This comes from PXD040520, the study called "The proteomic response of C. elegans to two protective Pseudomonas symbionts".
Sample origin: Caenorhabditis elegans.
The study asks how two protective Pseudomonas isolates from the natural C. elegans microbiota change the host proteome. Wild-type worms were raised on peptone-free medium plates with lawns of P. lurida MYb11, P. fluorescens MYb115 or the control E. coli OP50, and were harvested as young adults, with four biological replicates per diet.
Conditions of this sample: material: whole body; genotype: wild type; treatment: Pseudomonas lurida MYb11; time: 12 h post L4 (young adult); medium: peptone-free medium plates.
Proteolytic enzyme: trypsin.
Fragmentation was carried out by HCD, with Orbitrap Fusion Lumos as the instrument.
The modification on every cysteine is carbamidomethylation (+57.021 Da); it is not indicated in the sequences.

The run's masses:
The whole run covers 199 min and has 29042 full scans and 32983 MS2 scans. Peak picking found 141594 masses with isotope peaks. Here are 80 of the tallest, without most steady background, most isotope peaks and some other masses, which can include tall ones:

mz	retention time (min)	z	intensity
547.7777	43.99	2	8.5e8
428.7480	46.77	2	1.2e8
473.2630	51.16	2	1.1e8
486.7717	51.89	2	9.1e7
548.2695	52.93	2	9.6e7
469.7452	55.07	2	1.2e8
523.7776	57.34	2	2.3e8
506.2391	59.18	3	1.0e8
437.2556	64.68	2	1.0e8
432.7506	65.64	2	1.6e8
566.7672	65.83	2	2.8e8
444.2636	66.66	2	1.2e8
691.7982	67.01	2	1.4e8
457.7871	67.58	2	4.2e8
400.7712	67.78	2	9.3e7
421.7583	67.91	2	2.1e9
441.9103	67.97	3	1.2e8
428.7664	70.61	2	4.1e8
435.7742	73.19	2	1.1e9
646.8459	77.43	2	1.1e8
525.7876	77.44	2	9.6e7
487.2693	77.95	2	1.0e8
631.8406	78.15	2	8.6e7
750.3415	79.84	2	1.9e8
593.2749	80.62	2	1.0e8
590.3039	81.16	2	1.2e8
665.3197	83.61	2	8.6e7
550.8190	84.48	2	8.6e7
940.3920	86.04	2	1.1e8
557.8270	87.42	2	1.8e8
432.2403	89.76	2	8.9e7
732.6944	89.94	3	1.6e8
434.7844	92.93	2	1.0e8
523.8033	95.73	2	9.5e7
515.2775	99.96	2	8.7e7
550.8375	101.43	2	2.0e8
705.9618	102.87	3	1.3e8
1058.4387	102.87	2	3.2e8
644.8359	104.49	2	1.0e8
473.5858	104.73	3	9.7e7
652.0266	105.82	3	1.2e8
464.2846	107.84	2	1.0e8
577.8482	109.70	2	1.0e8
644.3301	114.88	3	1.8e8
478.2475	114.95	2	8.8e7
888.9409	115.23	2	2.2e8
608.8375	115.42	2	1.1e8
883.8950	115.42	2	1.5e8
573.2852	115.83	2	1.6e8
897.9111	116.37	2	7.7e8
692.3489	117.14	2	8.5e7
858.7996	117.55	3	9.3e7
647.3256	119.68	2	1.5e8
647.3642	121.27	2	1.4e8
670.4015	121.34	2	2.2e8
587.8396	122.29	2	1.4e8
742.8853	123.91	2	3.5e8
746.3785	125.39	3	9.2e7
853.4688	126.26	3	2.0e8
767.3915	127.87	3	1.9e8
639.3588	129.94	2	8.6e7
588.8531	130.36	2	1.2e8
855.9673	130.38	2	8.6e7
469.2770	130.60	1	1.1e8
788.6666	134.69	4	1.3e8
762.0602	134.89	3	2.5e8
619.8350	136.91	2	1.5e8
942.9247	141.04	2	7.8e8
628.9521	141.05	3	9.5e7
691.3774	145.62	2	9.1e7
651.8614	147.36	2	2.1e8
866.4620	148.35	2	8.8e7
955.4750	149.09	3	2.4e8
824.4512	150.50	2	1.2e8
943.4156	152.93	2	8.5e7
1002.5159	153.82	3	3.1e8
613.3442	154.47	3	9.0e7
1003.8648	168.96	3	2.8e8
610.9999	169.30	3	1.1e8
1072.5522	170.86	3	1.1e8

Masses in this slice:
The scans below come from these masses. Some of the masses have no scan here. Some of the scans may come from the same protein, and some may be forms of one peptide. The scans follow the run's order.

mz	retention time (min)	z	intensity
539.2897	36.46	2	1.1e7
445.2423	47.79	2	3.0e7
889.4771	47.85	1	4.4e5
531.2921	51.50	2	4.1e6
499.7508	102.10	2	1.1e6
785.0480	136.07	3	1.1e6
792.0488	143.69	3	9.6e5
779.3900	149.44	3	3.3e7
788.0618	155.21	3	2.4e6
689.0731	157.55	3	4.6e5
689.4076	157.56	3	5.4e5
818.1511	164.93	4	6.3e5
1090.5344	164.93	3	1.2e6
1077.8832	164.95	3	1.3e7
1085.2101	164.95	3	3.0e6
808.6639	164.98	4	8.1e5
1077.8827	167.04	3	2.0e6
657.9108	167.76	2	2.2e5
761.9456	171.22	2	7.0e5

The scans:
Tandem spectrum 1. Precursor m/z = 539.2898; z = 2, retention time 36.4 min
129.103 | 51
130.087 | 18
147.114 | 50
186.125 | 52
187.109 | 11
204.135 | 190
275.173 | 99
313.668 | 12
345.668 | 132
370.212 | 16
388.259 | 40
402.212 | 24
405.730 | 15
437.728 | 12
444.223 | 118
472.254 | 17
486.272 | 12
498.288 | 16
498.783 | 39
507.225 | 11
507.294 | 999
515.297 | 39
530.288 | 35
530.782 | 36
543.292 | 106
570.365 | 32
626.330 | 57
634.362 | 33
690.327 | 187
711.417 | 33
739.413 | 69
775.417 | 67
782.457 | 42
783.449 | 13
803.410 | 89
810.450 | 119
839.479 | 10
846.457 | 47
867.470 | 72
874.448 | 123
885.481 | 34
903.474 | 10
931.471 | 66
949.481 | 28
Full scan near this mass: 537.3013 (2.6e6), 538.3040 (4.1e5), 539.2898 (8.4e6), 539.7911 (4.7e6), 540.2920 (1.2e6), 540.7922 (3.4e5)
Best match: RATDVM(ox)LAGK (secure, 99%)
Protein: Adenosylhomocysteinase (ahcy-1, P27604)
Explained peaks: 129.10 y1-H2O, 130.09 y1-NH3, 147.11 y1, 186.13 y2-H2O, 187.11 y2-NH3, 204.14 y2, 275.17 y3, 345.67 b6++, 388.26 y4, 402.21 b7++, 437.73 b8++, 444.22 b4, 507.29 p-CH4SO++, 515.30 a5, 530.29 p-H2O++, 530.78 p-NH3++, 543.29 b5, 570.37 y6-CH4SO, 626.33 b6-CH4SO, 634.36 y6, 690.33 b6, 739.41 b7-CH4SO, 775.42 a7, 803.41 b7, 810.45 b8-CH4SO, 846.46 a8, 867.47 b9-CH4SO, 874.45 b8, 903.47 y9-H2O, 931.47 b9

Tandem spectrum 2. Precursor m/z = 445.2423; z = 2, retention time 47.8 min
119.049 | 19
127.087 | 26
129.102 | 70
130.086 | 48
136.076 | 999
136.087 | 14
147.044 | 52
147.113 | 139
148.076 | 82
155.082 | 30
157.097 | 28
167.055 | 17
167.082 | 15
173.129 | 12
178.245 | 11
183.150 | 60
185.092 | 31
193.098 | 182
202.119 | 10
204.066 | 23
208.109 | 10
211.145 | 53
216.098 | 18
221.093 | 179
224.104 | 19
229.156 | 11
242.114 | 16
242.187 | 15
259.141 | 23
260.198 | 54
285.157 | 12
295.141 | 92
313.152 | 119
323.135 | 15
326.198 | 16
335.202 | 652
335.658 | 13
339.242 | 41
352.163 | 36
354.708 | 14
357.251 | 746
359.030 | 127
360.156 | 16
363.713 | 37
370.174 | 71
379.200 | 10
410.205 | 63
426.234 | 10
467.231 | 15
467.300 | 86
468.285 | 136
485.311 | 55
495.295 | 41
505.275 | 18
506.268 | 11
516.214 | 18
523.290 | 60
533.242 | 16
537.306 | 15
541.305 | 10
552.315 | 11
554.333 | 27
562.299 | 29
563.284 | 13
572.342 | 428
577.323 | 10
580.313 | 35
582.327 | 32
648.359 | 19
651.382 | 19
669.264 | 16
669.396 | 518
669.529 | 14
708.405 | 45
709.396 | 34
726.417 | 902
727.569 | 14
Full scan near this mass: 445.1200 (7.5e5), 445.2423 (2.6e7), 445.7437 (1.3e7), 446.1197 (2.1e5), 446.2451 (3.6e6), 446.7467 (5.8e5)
Best match: YGPSQPLK (secure, 99%)
Protein: Adenosylhomocysteinase (ahcy-1, P27604)
Explained peaks: 127.09 int(GP-CO), 129.10 y1-H2O, 130.09 y1-NH3, 136.08 imm(Y), 147.11 y1, 155.08 int(GP), 157.10 int(PS-CO), 167.08 int(PS-H2O), 183.15 int(PL-CO), 185.09 int(PS), 193.10 a2, 211.15 int(PL), 216.10 int(SQ), 221.09 b2, 224.10 int(GPS-H2O), 242.11 int(GPS), 242.19 y2-H2O, 260.20 y2, 295.14 int(PSQ-H2O), 313.15 int(PSQ), 326.20 y6-H2O++, 335.20 y6++, 339.24 y3-H2O, 354.71 y7-H2O++, 357.25 y3, 363.71 y7++, 370.17 int(GPSQ), 410.21 int(PSQP), 426.23 int(SQPL), 467.30 y4-H2O, 468.29 y4-NH3, 485.31 y4, 516.21 b5-NH3, 523.29 int(PSQPL), 533.24 b5, 554.33 y5-H2O, 572.34 y5, 651.38 y6-H2O, 669.40 y6, 708.41 y7-H2O, 709.40 y7-NH3, 726.42 y7

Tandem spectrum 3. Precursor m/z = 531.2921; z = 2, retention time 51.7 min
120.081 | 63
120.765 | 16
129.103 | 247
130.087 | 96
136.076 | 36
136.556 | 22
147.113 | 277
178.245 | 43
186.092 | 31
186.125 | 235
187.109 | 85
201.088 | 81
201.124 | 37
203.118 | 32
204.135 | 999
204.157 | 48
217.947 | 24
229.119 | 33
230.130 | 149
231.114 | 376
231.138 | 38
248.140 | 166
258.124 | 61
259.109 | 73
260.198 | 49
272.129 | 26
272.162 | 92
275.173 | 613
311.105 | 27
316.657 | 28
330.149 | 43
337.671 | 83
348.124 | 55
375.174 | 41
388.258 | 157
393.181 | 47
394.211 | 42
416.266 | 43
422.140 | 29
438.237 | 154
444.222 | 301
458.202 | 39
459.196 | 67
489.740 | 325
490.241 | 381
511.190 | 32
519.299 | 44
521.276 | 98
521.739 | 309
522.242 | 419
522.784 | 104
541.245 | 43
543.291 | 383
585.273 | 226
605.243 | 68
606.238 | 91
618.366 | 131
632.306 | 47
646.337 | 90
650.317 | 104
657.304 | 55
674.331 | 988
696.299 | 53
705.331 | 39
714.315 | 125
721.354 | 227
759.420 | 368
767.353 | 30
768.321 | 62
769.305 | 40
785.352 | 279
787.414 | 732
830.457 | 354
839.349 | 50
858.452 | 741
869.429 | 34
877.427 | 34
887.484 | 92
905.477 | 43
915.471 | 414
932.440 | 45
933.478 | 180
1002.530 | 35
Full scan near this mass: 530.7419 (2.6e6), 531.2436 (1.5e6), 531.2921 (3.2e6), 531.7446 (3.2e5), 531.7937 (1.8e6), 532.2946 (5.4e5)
Compared with scan 1, the neutral mass is about 16.00 Da lighter. The peaks in common include scan 1's b4, b5, y1, y2, y3 and y4. Moved by the same mass, divided by the ion's charge: that scan's b6 to 674.33, b6++ to 337.67, b7 to 787.41, b7++ to 394.21, b8 to 858.45.
Best match: RATDVMLAGK (secure, 99%)
Protein: Adenosylhomocysteinase (ahcy-1, P27604)
Explained peaks: 129.10 y1-H2O, 130.09 y1-NH3, 147.11 y1, 186.13 y2-H2O, 187.11 y2-NH3, 204.14 y2, 275.17 y3, 337.67 b6++, 388.26 y4, 394.21 b7++, 444.22 b4, 519.30 y5, 522.78 p-NH3++, 543.29 b5, 618.37 y6, 646.34 a6, 657.30 b6-NH3, 674.33 b6, 759.42 a7, 787.41 b7, 830.46 a8, 858.45 b8, 887.48 a9, 905.48 y9, 915.47 b9
Probable co-eluting peptide: QFAEM(ox)YAGK/2 at m/z 530.74, with 438.24 y4, 585.27 y5, 714.32 y6, 785.35 y7

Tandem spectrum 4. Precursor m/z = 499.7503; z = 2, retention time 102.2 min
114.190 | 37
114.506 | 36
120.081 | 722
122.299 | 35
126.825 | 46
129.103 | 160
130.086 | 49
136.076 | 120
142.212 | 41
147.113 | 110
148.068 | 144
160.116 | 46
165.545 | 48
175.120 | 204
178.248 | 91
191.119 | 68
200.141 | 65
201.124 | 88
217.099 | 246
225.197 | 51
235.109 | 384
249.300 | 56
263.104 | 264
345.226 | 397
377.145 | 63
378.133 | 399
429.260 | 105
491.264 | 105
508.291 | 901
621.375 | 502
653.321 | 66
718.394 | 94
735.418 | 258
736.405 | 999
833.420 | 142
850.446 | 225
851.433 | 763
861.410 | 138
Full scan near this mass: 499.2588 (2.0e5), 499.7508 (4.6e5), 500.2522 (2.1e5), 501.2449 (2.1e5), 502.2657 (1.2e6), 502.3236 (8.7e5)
Best match: FDN(deam)LYGIR (secure, 99%)
Protein: Adenosylhomocysteinase (ahcy-1, P27604)
Explained peaks: 120.08 imm(F), 136.08 imm(Y), 175.12 y1, 235.11 a2, 263.10 b2, 345.23 y3, 378.13 b3, 491.26 y4-NH3, 508.29 y4, 621.38 y5, 736.41 y6, 833.42 y7-H2O, 851.43 y7

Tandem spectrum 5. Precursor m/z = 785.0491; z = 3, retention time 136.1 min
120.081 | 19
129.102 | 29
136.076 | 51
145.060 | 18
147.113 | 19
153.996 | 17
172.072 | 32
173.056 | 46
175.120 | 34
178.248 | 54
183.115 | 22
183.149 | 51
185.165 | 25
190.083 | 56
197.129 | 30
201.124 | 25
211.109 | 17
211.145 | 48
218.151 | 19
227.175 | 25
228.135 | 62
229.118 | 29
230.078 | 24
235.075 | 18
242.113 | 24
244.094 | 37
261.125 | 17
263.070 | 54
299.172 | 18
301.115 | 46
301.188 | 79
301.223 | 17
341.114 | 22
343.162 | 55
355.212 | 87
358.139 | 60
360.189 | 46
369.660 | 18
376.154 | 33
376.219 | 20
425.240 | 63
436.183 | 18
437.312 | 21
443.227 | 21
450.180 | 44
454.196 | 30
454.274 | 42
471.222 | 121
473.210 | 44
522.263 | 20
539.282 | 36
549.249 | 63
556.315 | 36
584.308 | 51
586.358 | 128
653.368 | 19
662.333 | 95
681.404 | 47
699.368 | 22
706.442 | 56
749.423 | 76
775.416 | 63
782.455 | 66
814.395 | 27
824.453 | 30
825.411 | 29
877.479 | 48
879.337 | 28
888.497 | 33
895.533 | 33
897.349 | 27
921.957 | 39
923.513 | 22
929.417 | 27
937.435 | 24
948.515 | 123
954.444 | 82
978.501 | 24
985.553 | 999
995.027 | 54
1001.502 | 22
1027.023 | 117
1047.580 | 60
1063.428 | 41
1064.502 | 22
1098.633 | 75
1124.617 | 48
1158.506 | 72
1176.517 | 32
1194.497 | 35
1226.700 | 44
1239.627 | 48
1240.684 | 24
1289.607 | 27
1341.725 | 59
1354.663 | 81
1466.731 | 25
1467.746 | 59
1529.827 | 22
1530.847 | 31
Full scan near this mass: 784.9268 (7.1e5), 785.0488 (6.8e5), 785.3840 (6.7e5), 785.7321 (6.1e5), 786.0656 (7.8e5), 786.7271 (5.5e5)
Best match: DGQPLN(deam)M(ox)ILDDGGDLTNLVHAK (probable, 95%)
Protein: Adenosylhomocysteinase (ahcy-1, P27604)
Explained peaks: 129.10 y1-H2O, 145.06 a2, 147.11 y1, 173.06 b2, 201.12 y2-NH3, 218.15 y2, 301.12 b3, 355.21 y3, 454.27 y4, 681.40 y6, 782.46 y7, 895.53 y8, 921.96 y17++, 978.50 y18++, 995.03 y19-CH4SO++, 1027.02 y19++, 1124.62 y11, 1239.63 y12, 1354.66 y13, 1467.75 y14

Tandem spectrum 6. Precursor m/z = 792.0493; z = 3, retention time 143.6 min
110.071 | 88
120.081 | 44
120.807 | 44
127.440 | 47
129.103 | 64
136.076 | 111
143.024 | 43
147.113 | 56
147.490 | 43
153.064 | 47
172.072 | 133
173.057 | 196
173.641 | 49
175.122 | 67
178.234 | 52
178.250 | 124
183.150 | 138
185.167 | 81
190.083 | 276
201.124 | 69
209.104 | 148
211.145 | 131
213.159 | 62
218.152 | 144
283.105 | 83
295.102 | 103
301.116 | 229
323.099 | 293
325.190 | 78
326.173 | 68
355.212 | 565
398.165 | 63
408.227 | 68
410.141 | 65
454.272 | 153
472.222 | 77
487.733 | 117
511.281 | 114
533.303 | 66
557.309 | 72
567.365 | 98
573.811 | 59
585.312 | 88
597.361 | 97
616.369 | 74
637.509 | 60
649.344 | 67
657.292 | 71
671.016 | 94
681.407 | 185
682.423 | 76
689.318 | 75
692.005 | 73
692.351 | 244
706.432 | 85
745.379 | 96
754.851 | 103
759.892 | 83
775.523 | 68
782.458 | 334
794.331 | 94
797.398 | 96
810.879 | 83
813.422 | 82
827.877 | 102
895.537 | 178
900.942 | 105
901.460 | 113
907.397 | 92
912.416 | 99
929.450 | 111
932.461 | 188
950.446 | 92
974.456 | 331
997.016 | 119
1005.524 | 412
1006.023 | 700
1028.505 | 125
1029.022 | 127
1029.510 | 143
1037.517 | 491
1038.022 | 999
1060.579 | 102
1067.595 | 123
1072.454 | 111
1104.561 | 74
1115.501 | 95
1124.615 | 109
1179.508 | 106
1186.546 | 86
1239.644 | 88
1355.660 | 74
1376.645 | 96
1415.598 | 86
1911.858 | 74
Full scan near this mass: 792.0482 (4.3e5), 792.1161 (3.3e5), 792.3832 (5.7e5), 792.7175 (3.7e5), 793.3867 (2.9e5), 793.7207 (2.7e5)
Relative to scan 5, the neutral mass is about 21.00 Da heavier. Recurring here: that scan's y2, y3, y4, y6, y7, y8, y11 and y12. Moved by the same mass, divided by the ion's charge: that scan's y17++ to 932.46, y19++ to 1037.52.
Best match: DGQPLNM(ox)ILDDGGDLTNLVHAK with a sodium ion in place of a proton (+21.982 Da) (unlocalised) (probable, 90%)
Protein: Adenosylhomocysteinase (ahcy-1, P27604)
Explained peaks: 110.07 imm(H), 129.10 y1-H2O, 147.11 y1, 173.06 b2, 201.12 y2-NH3, 218.15 y2, 283.11 b3-H2O, 301.12 b3, 325.19 int(PLN), 355.21 y3, 398.17 b4, 454.27 y4, 472.22 int(PLNM(ox)), 567.37 y5, 585.31 int(PLNM(ox)I), 681.41 y6, 745.38 y14++, 782.46 y7, 895.54 y8, 932.46 y17++, 1005.52 y19-CH4SO++, 1006.02 y19-CH4SO++ iso1, 1028.51 y19-H2O++, 1029.02 y19-NH3++, 1037.52 y19++, 1038.02 y19++ iso1, 1067.60 y10, 1124.62 y11, 1186.55 b11-CH4SO, 1239.64 y12, 1376.65 y13

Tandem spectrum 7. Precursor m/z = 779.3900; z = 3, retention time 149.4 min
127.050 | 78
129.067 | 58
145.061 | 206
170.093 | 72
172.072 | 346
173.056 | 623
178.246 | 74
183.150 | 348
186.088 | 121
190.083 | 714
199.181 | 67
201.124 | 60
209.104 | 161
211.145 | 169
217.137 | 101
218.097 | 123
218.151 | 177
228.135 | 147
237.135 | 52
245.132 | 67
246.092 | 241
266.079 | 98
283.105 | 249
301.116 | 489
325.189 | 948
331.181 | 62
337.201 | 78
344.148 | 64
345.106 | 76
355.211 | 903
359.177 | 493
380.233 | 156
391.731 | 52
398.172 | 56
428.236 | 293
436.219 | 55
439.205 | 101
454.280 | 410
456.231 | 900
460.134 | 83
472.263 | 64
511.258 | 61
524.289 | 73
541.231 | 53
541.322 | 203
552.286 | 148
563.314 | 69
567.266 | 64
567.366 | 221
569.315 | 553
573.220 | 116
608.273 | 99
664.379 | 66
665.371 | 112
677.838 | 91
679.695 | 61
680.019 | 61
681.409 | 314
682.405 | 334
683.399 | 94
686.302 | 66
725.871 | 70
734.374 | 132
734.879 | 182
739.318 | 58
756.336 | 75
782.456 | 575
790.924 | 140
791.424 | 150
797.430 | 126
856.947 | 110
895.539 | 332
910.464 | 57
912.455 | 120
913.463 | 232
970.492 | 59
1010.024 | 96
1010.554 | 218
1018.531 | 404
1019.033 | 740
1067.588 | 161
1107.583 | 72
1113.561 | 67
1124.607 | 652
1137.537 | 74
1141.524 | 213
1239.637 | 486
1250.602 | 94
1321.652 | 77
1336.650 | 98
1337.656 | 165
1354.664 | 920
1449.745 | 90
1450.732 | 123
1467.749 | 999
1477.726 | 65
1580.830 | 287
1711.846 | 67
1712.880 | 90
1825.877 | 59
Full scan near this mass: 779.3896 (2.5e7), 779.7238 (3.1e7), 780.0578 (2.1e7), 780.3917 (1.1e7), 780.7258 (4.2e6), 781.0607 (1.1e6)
Compared with scan 5, the neutral mass is about 16.98 Da lighter. Shared peaks include scan 5's y4, y6, y7, y8, y11, y12, y13 and y14. Shifted by that mass, divided by the ion's charge: scan 5's y17++ to 913.46, y19++ to 1018.53.
Best match: DGQPLNMILDDGGDLTNLVHAK (secure, 99%)
Protein: Adenosylhomocysteinase (ahcy-1, P27604)
Explained peaks: 145.06 a2, 173.06 b2, 183.15 int(PL-CO), 186.09 int(GQ), 201.12 y2-NH3, 209.10 int(HA), 211.15 int(PL), 217.14 int(MI-CO), 218.10 int(NM-CO), 218.15 y2, 228.14 int(LN), 237.14 int(VH), 245.13 int(MI), 246.09 int(NM), 283.11 b3-H2O, 301.12 b3, 325.19 int(PLN), 337.20 y3-H2O, 344.15 int(LDD), 345.11 int(DDGG), 355.21 y3, 359.18 int(LNM), 391.73 y7++, 398.17 b4, 454.28 y4, 456.23 int(PLNM), 472.26 int(LNMI), 511.26 b5, 567.37 y5, 569.32 int(PLNMI), 608.27 b6-NH3, 664.38 y6-NH3, 677.84 y13++, 681.41 y6, 725.87 y14-NH3++, 734.37 y14++, 734.88 y14++ iso1, 739.32 b7-NH3, 756.34 b7, 782.46 y7, 790.92 y15++, 791.42 y15++ iso1, 895.54 y8, 913.46 y17++, 1010.02 y19-NH3++, 1010.55 y9, 1018.53 y19++, 1019.03 y19++ iso1, 1067.59 y10, 1107.58 y11-NH3, 1124.61 y11, 1239.64 y12, 1336.65 y13-H2O, 1337.66 y13-NH3, 1354.66 y13, 1449.75 y14-H2O, 1450.73 y14-NH3, 1467.75 y14, 1580.83 y15

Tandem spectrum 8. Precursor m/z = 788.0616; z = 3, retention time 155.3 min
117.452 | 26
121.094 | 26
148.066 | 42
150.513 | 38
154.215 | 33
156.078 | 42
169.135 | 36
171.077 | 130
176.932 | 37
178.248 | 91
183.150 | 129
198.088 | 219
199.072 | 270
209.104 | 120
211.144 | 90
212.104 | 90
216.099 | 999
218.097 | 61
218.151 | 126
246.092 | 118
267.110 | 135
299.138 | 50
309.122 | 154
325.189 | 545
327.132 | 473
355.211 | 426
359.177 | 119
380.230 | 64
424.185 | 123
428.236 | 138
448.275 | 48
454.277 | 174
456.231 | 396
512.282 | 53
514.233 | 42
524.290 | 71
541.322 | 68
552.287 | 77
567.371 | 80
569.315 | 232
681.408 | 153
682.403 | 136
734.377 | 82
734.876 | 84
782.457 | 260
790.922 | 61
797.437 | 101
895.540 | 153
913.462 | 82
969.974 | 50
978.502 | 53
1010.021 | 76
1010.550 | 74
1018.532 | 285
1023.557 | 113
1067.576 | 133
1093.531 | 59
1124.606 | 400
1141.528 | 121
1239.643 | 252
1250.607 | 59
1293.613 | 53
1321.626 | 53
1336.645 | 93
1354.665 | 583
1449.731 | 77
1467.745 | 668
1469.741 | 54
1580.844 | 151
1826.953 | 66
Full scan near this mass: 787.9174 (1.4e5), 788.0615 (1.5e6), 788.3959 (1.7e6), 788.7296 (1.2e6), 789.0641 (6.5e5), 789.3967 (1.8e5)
Against scan 7, this peptide measures about 26.01 Da heavier. Recurring here: scan 7's y12, y13, y14, y14++, y15, y15++, y17++ and y19++. Moved by the same mass: scan 7's b2 to 199.07, b3 to 327.13, b4 to 424.19.
Best match: (+26)-DGQPLNMILDDGGDLTNLVHAK (probable, 85%)
Protein: Adenosylhomocysteinase (ahcy-1, P27604)
Explained peaks: 171.08 a2, 183.15 int(PL-CO), 198.09 int(TN-H2O), 199.07 b2, 209.10 int(HA), 211.14 int(PL), 216.10 int(TN), 218.10 int(NM-CO), 218.15 y2, 246.09 int(NM), 299.14 a3, 309.12 b3-H2O, 325.19 int(PLN), 327.13 b3, 355.21 y3, 359.18 int(LNM), 424.19 b4, 448.28 y8++, 454.28 y4, 456.23 int(PLNM), 569.32 int(PLNMI), 681.41 y6, 682.40 int(PLNMIL), 734.38 y14++, 734.88 y14++ iso1, 782.46 y7, 790.92 y15++, 895.54 y8, 913.46 y17++, 1010.02 y19-NH3++, 1018.53 y19++, 1124.61 y11, 1239.64 y12, 1336.65 y13-H2O, 1354.67 y13, 1449.73 y14-H2O, 1467.75 y14, 1580.84 y15

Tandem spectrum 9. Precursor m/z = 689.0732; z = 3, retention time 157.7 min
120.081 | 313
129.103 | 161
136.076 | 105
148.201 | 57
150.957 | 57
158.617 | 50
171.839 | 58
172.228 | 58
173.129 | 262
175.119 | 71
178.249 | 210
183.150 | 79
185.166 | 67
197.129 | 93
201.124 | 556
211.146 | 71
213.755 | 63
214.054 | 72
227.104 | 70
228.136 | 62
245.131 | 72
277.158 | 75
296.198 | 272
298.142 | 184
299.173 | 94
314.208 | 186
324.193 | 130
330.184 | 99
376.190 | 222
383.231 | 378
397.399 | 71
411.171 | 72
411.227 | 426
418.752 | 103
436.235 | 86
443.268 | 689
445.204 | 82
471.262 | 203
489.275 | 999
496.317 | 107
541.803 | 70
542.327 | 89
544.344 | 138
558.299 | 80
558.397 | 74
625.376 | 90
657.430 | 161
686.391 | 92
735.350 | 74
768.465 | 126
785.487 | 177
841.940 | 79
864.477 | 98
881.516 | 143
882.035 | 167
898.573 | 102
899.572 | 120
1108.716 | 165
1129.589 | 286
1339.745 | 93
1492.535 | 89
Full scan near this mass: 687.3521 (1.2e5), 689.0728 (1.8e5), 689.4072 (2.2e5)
Best match: GVFPEAIKDPIIQIANLVK (probable, 90%)
Protein: DNA polymerase delta catalytic subunit (F10C2.4, P90829)
Explained peaks: 120.08 imm(F), 129.10 a2, 544.34 y5, 657.43 y6, 768.47 y14++, 785.49 y7, 881.52 y16++, 898.57 y8, 1108.72 y10

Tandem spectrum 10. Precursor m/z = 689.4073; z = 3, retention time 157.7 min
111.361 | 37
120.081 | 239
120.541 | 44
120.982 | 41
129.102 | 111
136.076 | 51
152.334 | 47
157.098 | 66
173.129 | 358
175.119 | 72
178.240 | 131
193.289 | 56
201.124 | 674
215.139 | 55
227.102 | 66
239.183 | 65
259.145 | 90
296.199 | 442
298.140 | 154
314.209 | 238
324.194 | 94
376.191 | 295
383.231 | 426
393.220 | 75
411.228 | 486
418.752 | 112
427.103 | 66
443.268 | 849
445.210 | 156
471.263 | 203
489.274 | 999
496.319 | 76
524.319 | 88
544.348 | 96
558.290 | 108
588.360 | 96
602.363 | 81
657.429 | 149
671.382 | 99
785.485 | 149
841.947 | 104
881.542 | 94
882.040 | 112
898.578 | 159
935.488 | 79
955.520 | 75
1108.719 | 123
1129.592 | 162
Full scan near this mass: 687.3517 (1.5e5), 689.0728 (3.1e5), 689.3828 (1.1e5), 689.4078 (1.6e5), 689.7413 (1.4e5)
Best match: GVFPEAIKDPIIQIANLVK via the M+1 peak (probable, 90%)
Protein: DNA polymerase delta catalytic subunit (F10C2.4, P90829)
Explained peaks: 120.08 imm(F), 129.10 a2, 157.10 b2, 544.35 y5, 657.43 y6, 785.49 y7, 881.54 y16++, 882.04 y16++ iso1, 898.58 y8, 1108.72 y10

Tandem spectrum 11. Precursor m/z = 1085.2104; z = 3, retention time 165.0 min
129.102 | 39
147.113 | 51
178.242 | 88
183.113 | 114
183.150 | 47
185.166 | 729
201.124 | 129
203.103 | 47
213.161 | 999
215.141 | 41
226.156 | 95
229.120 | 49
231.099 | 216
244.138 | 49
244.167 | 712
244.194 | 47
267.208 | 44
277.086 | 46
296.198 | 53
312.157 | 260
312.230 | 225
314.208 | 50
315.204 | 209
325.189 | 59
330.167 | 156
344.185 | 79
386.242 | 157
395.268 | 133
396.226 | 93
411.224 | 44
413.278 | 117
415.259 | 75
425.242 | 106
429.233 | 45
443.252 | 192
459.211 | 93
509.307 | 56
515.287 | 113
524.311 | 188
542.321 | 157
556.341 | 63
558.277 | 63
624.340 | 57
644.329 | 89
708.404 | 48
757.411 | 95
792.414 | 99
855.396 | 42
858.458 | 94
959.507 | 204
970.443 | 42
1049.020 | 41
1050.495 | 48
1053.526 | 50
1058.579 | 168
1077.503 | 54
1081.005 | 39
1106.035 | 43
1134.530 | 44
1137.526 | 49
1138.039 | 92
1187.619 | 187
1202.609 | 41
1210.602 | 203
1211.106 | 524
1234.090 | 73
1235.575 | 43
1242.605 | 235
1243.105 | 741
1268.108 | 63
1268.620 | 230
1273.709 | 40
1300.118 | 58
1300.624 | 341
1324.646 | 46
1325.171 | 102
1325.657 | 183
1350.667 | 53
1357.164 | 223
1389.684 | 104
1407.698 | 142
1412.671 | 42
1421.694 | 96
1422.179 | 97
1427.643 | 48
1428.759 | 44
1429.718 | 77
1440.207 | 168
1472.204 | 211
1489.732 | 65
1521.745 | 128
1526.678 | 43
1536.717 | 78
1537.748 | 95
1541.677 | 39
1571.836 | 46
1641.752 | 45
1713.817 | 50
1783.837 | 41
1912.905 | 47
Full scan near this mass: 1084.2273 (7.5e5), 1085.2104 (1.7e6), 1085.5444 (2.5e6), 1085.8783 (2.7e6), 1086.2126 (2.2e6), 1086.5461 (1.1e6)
Best match: unassigned

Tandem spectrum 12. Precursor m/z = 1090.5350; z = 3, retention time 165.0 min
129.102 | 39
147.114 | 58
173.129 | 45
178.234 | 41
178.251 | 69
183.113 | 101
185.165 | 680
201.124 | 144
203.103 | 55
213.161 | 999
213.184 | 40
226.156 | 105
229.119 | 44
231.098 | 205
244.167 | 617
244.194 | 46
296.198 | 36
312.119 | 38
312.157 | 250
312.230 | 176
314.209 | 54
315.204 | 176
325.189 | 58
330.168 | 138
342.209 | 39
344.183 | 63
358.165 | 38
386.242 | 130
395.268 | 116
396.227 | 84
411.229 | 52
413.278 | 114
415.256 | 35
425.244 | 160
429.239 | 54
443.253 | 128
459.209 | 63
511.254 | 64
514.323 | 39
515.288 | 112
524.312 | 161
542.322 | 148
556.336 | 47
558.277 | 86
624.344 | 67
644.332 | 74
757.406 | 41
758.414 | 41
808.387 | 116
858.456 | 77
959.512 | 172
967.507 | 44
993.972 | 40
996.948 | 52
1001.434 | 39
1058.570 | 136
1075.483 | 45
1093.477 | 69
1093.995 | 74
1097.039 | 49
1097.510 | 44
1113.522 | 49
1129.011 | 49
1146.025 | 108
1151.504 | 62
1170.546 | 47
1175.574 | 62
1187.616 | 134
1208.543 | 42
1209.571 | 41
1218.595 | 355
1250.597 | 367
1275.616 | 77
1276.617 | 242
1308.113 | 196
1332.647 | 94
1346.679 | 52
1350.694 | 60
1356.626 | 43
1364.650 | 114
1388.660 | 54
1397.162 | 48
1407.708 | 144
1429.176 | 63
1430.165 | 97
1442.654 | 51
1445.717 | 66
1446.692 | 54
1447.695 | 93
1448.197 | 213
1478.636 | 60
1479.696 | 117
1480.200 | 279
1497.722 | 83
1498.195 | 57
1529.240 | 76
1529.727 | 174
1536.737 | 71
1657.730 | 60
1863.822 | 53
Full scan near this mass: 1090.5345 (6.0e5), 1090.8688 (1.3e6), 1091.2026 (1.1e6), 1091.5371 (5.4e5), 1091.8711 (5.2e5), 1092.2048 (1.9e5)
Best match: VIVTEIDPINALQAAM(ox)EGYEVTTLEEAAPK + a potassium ion in place of a proton (+37.956 Da) (site open) (probable, 90%)
Protein: Adenosylhomocysteinase (ahcy-1, P27604)
Explained peaks: 129.10 y1-H2O, 147.11 y1, 173.13 int(VT-CO), 183.11 int(VT-H2O), 185.17 a2, 201.12 int(VT), 203.10 int(TT), 213.16 b2, 226.16 y2-H2O, 229.12 int(ID), 231.10 int(TE), 244.17 y2, 296.20 int(IVT-H2O), 312.16 int(VTE-H2O), 312.23 b3, 314.21 int(IVT), 315.20 y3, 325.19 int(PIN), 330.17 int(VTE), 344.18 int(TEI), 358.17 int(EID), 386.24 y4, 395.27 b4-H2O, 396.23 int(PINA), 413.28 b4, 415.26 int(VTTL), 443.25 int(IVTE), 459.21 int(TEID), 514.32 a5, 515.29 y5, 524.31 b5-H2O, 542.32 b5, 644.33 y6, 757.41 y7, 858.46 y8, 959.51 y9, 1058.57 y10, 1187.62 y11, 1218.60 y23-CH4SO++, 1250.60 y23++, 1308.11 y24++, 1332.65 y25-CH4SO++, 1350.69 y12, 1364.65 y25++, 1407.71 y13, 1429.18 y26++, 1447.70 y27-CH4SO++, 1448.20 y27-CH4SO++ iso1, 1479.70 y27++, 1480.20 y27++ iso1, 1529.24 y28++, 1863.82 y17

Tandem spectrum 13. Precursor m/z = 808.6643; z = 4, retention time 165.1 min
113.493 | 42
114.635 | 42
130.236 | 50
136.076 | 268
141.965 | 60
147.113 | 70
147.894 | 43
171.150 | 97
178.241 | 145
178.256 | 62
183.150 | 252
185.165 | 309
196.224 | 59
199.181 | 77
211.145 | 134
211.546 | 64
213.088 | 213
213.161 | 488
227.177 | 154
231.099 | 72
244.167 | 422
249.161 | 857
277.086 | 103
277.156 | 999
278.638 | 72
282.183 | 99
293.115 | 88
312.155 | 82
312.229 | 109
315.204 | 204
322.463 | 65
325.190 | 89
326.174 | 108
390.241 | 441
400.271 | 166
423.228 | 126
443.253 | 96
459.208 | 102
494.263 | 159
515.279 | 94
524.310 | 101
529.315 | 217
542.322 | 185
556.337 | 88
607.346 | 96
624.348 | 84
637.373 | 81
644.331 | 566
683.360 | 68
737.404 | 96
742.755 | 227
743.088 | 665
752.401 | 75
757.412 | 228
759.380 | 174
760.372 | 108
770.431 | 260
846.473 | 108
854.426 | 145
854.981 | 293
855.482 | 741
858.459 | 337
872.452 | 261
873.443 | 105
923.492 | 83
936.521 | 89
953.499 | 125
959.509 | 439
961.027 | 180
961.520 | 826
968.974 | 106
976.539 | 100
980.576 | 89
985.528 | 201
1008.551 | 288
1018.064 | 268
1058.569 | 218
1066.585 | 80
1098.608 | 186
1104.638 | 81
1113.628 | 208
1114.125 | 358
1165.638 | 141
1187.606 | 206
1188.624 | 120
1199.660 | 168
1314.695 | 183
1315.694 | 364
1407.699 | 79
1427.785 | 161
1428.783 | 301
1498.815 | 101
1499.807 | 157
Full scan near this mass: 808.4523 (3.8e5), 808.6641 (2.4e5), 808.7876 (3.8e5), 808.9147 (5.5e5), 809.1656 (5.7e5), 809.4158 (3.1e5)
Relative to scan 12, the neutral mass is about 37.96 Da lighter. The peaks in common include scan 12's y5, y6, y7, y8, y9, y10, y11 and y13.
Best match: VIVTEIDPINALQAAM(ox)EGYEVTTLEEAAPK (secure, 99%)
Protein: Adenosylhomocysteinase (ahcy-1, P27604)
Explained peaks: 136.08 imm(Y), 147.11 y1, 185.17 a2, 213.16 b2, 244.17 y2, 312.23 b3, 315.20 y3, 325.19 int(PIN), 326.17 int(IDP), 443.25 int(IVTE), 459.21 int(TEID), 515.28 y5, 524.31 b5-H2O, 542.32 b5, 637.37 int(PINALQ), 644.33 y6, 757.41 y7, 760.37 y14-NH3++, 770.43 b7, 858.46 y8, 959.51 y9, 980.58 b9, 1058.57 y10, 1165.64 b11, 1187.61 y11, 1407.70 y13
Probable co-eluting peptide: YIILPDPLALDTLLIDDEPRK/3 at m/z 808.45, with 277.16 b2, 390.24 b3, 400.27 y3, 529.32 y4, 872.45 y7, 1199.66 y10, 1314.70 y11, 1427.79 y12, 1498.82 y13

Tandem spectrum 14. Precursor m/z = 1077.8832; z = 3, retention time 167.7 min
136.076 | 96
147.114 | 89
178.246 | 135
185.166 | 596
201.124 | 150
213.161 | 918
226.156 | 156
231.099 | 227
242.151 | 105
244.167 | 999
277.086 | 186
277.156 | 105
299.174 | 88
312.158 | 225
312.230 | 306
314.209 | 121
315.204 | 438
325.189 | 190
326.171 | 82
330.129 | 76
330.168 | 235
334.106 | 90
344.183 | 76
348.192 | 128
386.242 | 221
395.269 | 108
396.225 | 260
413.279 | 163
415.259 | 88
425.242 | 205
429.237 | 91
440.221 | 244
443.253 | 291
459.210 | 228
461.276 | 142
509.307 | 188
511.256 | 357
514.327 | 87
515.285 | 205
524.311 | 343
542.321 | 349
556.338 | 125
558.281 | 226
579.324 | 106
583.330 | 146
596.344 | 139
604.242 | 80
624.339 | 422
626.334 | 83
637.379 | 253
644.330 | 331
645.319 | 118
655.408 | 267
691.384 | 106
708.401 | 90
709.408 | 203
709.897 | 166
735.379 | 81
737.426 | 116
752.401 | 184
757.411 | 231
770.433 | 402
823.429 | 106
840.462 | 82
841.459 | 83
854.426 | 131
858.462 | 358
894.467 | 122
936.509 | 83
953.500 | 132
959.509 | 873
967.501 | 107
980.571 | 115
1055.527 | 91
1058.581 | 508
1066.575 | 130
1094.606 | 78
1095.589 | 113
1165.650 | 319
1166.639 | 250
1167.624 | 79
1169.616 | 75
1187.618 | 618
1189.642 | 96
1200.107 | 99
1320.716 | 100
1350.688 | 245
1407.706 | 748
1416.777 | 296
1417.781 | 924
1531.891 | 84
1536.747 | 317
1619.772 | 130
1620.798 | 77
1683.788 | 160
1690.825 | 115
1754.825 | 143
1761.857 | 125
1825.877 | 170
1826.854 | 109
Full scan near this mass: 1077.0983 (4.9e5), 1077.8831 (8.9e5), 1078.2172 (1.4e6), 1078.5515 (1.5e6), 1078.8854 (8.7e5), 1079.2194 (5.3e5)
The same neutral mass as scan 13, at another charge, but 3 min later. Recurring here: scan 13's y5, y6, y7, y8, y9, y10, y11 and y13.
Best match: VIVTEIDPINALQAAM(ox)EGYEVTTLEEAAPK (secure, 99%)
Protein: Adenosylhomocysteinase (ahcy-1, P27604)
Explained peaks: 136.08 imm(Y), 147.11 y1, 185.17 a2, 201.12 int(VT), 213.16 b2, 226.16 y2-H2O, 231.10 int(TE), 242.15 int(LQ), 244.17 y2, 277.09 int(M(ox)E), 299.17 int(INA), 312.16 int(VTE-H2O), 312.23 b3, 314.21 int(IVT), 315.20 y3, 325.19 int(PIN), 326.17 int(IDP), 330.13 int(EEA), 330.17 int(VTE), 334.11 int(M(ox)EG), 344.18 int(TEI), 386.24 y4, 395.27 b4-H2O, 396.23 int(PINA), 413.28 b4, 415.26 int(VTTL), 443.25 int(IVTE), 459.21 int(TEID), 509.31 int(PINAL), 514.33 a5, 515.29 y5, 524.31 b5-H2O, 542.32 b5, 644.33 y6, 655.41 b6, 757.41 y7, 770.43 b7, 858.46 y8, 959.51 y9, 980.57 b9, 1058.58 y10, 1094.61 b10, 1165.65 b11, 1169.62 y11-H2O, 1187.62 y11, 1350.69 y12, 1407.71 y13, 1536.75 y14, 1683.79 y15, 1690.83 y16-CH4SO, 1754.83 y16, 1761.86 y17-CH4SO, 1825.88 y17

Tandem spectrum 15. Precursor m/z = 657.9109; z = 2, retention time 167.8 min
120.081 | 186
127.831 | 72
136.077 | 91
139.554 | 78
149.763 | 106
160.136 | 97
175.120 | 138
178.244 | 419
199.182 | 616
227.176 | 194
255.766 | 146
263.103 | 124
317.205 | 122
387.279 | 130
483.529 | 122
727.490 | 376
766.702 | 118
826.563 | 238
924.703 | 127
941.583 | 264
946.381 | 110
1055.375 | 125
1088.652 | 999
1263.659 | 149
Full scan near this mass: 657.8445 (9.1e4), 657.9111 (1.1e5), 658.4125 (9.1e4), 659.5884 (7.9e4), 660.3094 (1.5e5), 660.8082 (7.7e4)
Best match: IIFDVLQVVLR (secure, 99%)
Protein: DNA polymerase delta catalytic subunit (F10C2.4, P90829)
Explained peaks: 120.08 imm(F), 175.12 y1, 199.18 a2, 227.18 b2, 263.10 int(FD), 387.28 y3, 727.49 y6, 826.56 y7, 941.58 y8, 1088.65 y9

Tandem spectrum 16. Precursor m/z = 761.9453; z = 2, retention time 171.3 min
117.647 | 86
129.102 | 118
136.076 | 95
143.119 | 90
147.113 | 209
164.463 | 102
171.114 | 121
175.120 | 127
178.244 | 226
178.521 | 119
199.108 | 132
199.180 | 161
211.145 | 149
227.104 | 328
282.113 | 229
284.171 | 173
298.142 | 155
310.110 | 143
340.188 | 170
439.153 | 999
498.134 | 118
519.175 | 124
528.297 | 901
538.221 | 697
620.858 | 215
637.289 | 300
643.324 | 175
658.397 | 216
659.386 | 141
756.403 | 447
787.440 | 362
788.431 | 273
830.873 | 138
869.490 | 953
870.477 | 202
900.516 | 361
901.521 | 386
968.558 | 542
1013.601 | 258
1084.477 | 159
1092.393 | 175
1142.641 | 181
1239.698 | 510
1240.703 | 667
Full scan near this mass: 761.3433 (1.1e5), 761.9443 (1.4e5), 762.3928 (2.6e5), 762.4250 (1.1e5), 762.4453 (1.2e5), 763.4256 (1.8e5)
Best match: GLLPEILEDILAAR (secure, 99%)
Protein: DNA polymerase delta catalytic subunit (F10C2.4, P90829)
Explained peaks: 143.12 a2, 171.11 b2, 175.12 y1, 658.40 y6, 787.44 y7, 900.52 y8, 901.52 y8 iso1, 1013.60 y9, 1142.64 y10, 1239.70 y11, 1240.70 y11 iso1

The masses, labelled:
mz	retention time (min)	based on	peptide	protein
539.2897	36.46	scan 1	RATDVM(ox)LAGK	ahcy-1
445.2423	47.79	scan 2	YGPSQPLK	ahcy-1
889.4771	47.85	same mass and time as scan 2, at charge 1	YGPSQPLK	ahcy-1
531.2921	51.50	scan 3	RATDVMLAGK	ahcy-1
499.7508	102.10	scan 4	FDN(deam)LYGIR	ahcy-1
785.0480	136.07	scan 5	DGQPLN(deam)M(ox)ILDDGGDLTNLVHAK	ahcy-1
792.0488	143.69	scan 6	DGQPLNM(ox)ILDDGGDLTNLVHAK plus a sodium ion in place of a proton (+21.982 Da), site not determined	ahcy-1
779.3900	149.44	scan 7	DGQPLNMILDDGGDLTNLVHAK	ahcy-1
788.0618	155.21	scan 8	(+26)-DGQPLNMILDDGGDLTNLVHAK	ahcy-1
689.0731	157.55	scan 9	GVFPEAIKDPIIQIANLVK	F10C2.4
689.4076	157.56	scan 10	GVFPEAIKDPIIQIANLVK via the M+1 peak	F10C2.4
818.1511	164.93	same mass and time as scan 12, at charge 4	VIVTEIDPINALQAAM(ox)EGYEVTTLEEAAPK and a potassium ion in place of a proton (+37.956 Da), position not fixed by the fragments	ahcy-1
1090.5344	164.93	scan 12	VIVTEIDPINALQAAM(ox)EGYEVTTLEEAAPK, carrying a potassium ion in place of a proton (+37.956 Da) at an undetermined site	ahcy-1
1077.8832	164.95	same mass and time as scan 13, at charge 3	VIVTEIDPINALQAAM(ox)EGYEVTTLEEAAPK	ahcy-1
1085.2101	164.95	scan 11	unknown	-
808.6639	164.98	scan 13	VIVTEIDPINALQAAM(ox)EGYEVTTLEEAAPK	ahcy-1
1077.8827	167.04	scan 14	VIVTEIDPINALQAAM(ox)EGYEVTTLEEAAPK	ahcy-1
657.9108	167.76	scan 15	IIFDVLQVVLR	F10C2.4
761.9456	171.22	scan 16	GLLPEILEDILAAR	F10C2.4

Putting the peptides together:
- Scans 1, 2, 3, 4, 5, 6, 7, 8, 12, 13 and 14: 5 peptides of Adenosylhomocysteinase (ahcy-1, P27604). These scans cover residues 40-47, 123-144, 191-198, 207-216 and 241-270 of its 437 residues.
- Scans 9, 10, 15 and 16: 3 peptides of DNA polymerase delta catalytic subunit (F10C2.4, P90829). These scans cover residues 294-312, 425-435 and 622-635 of its 1081 residues.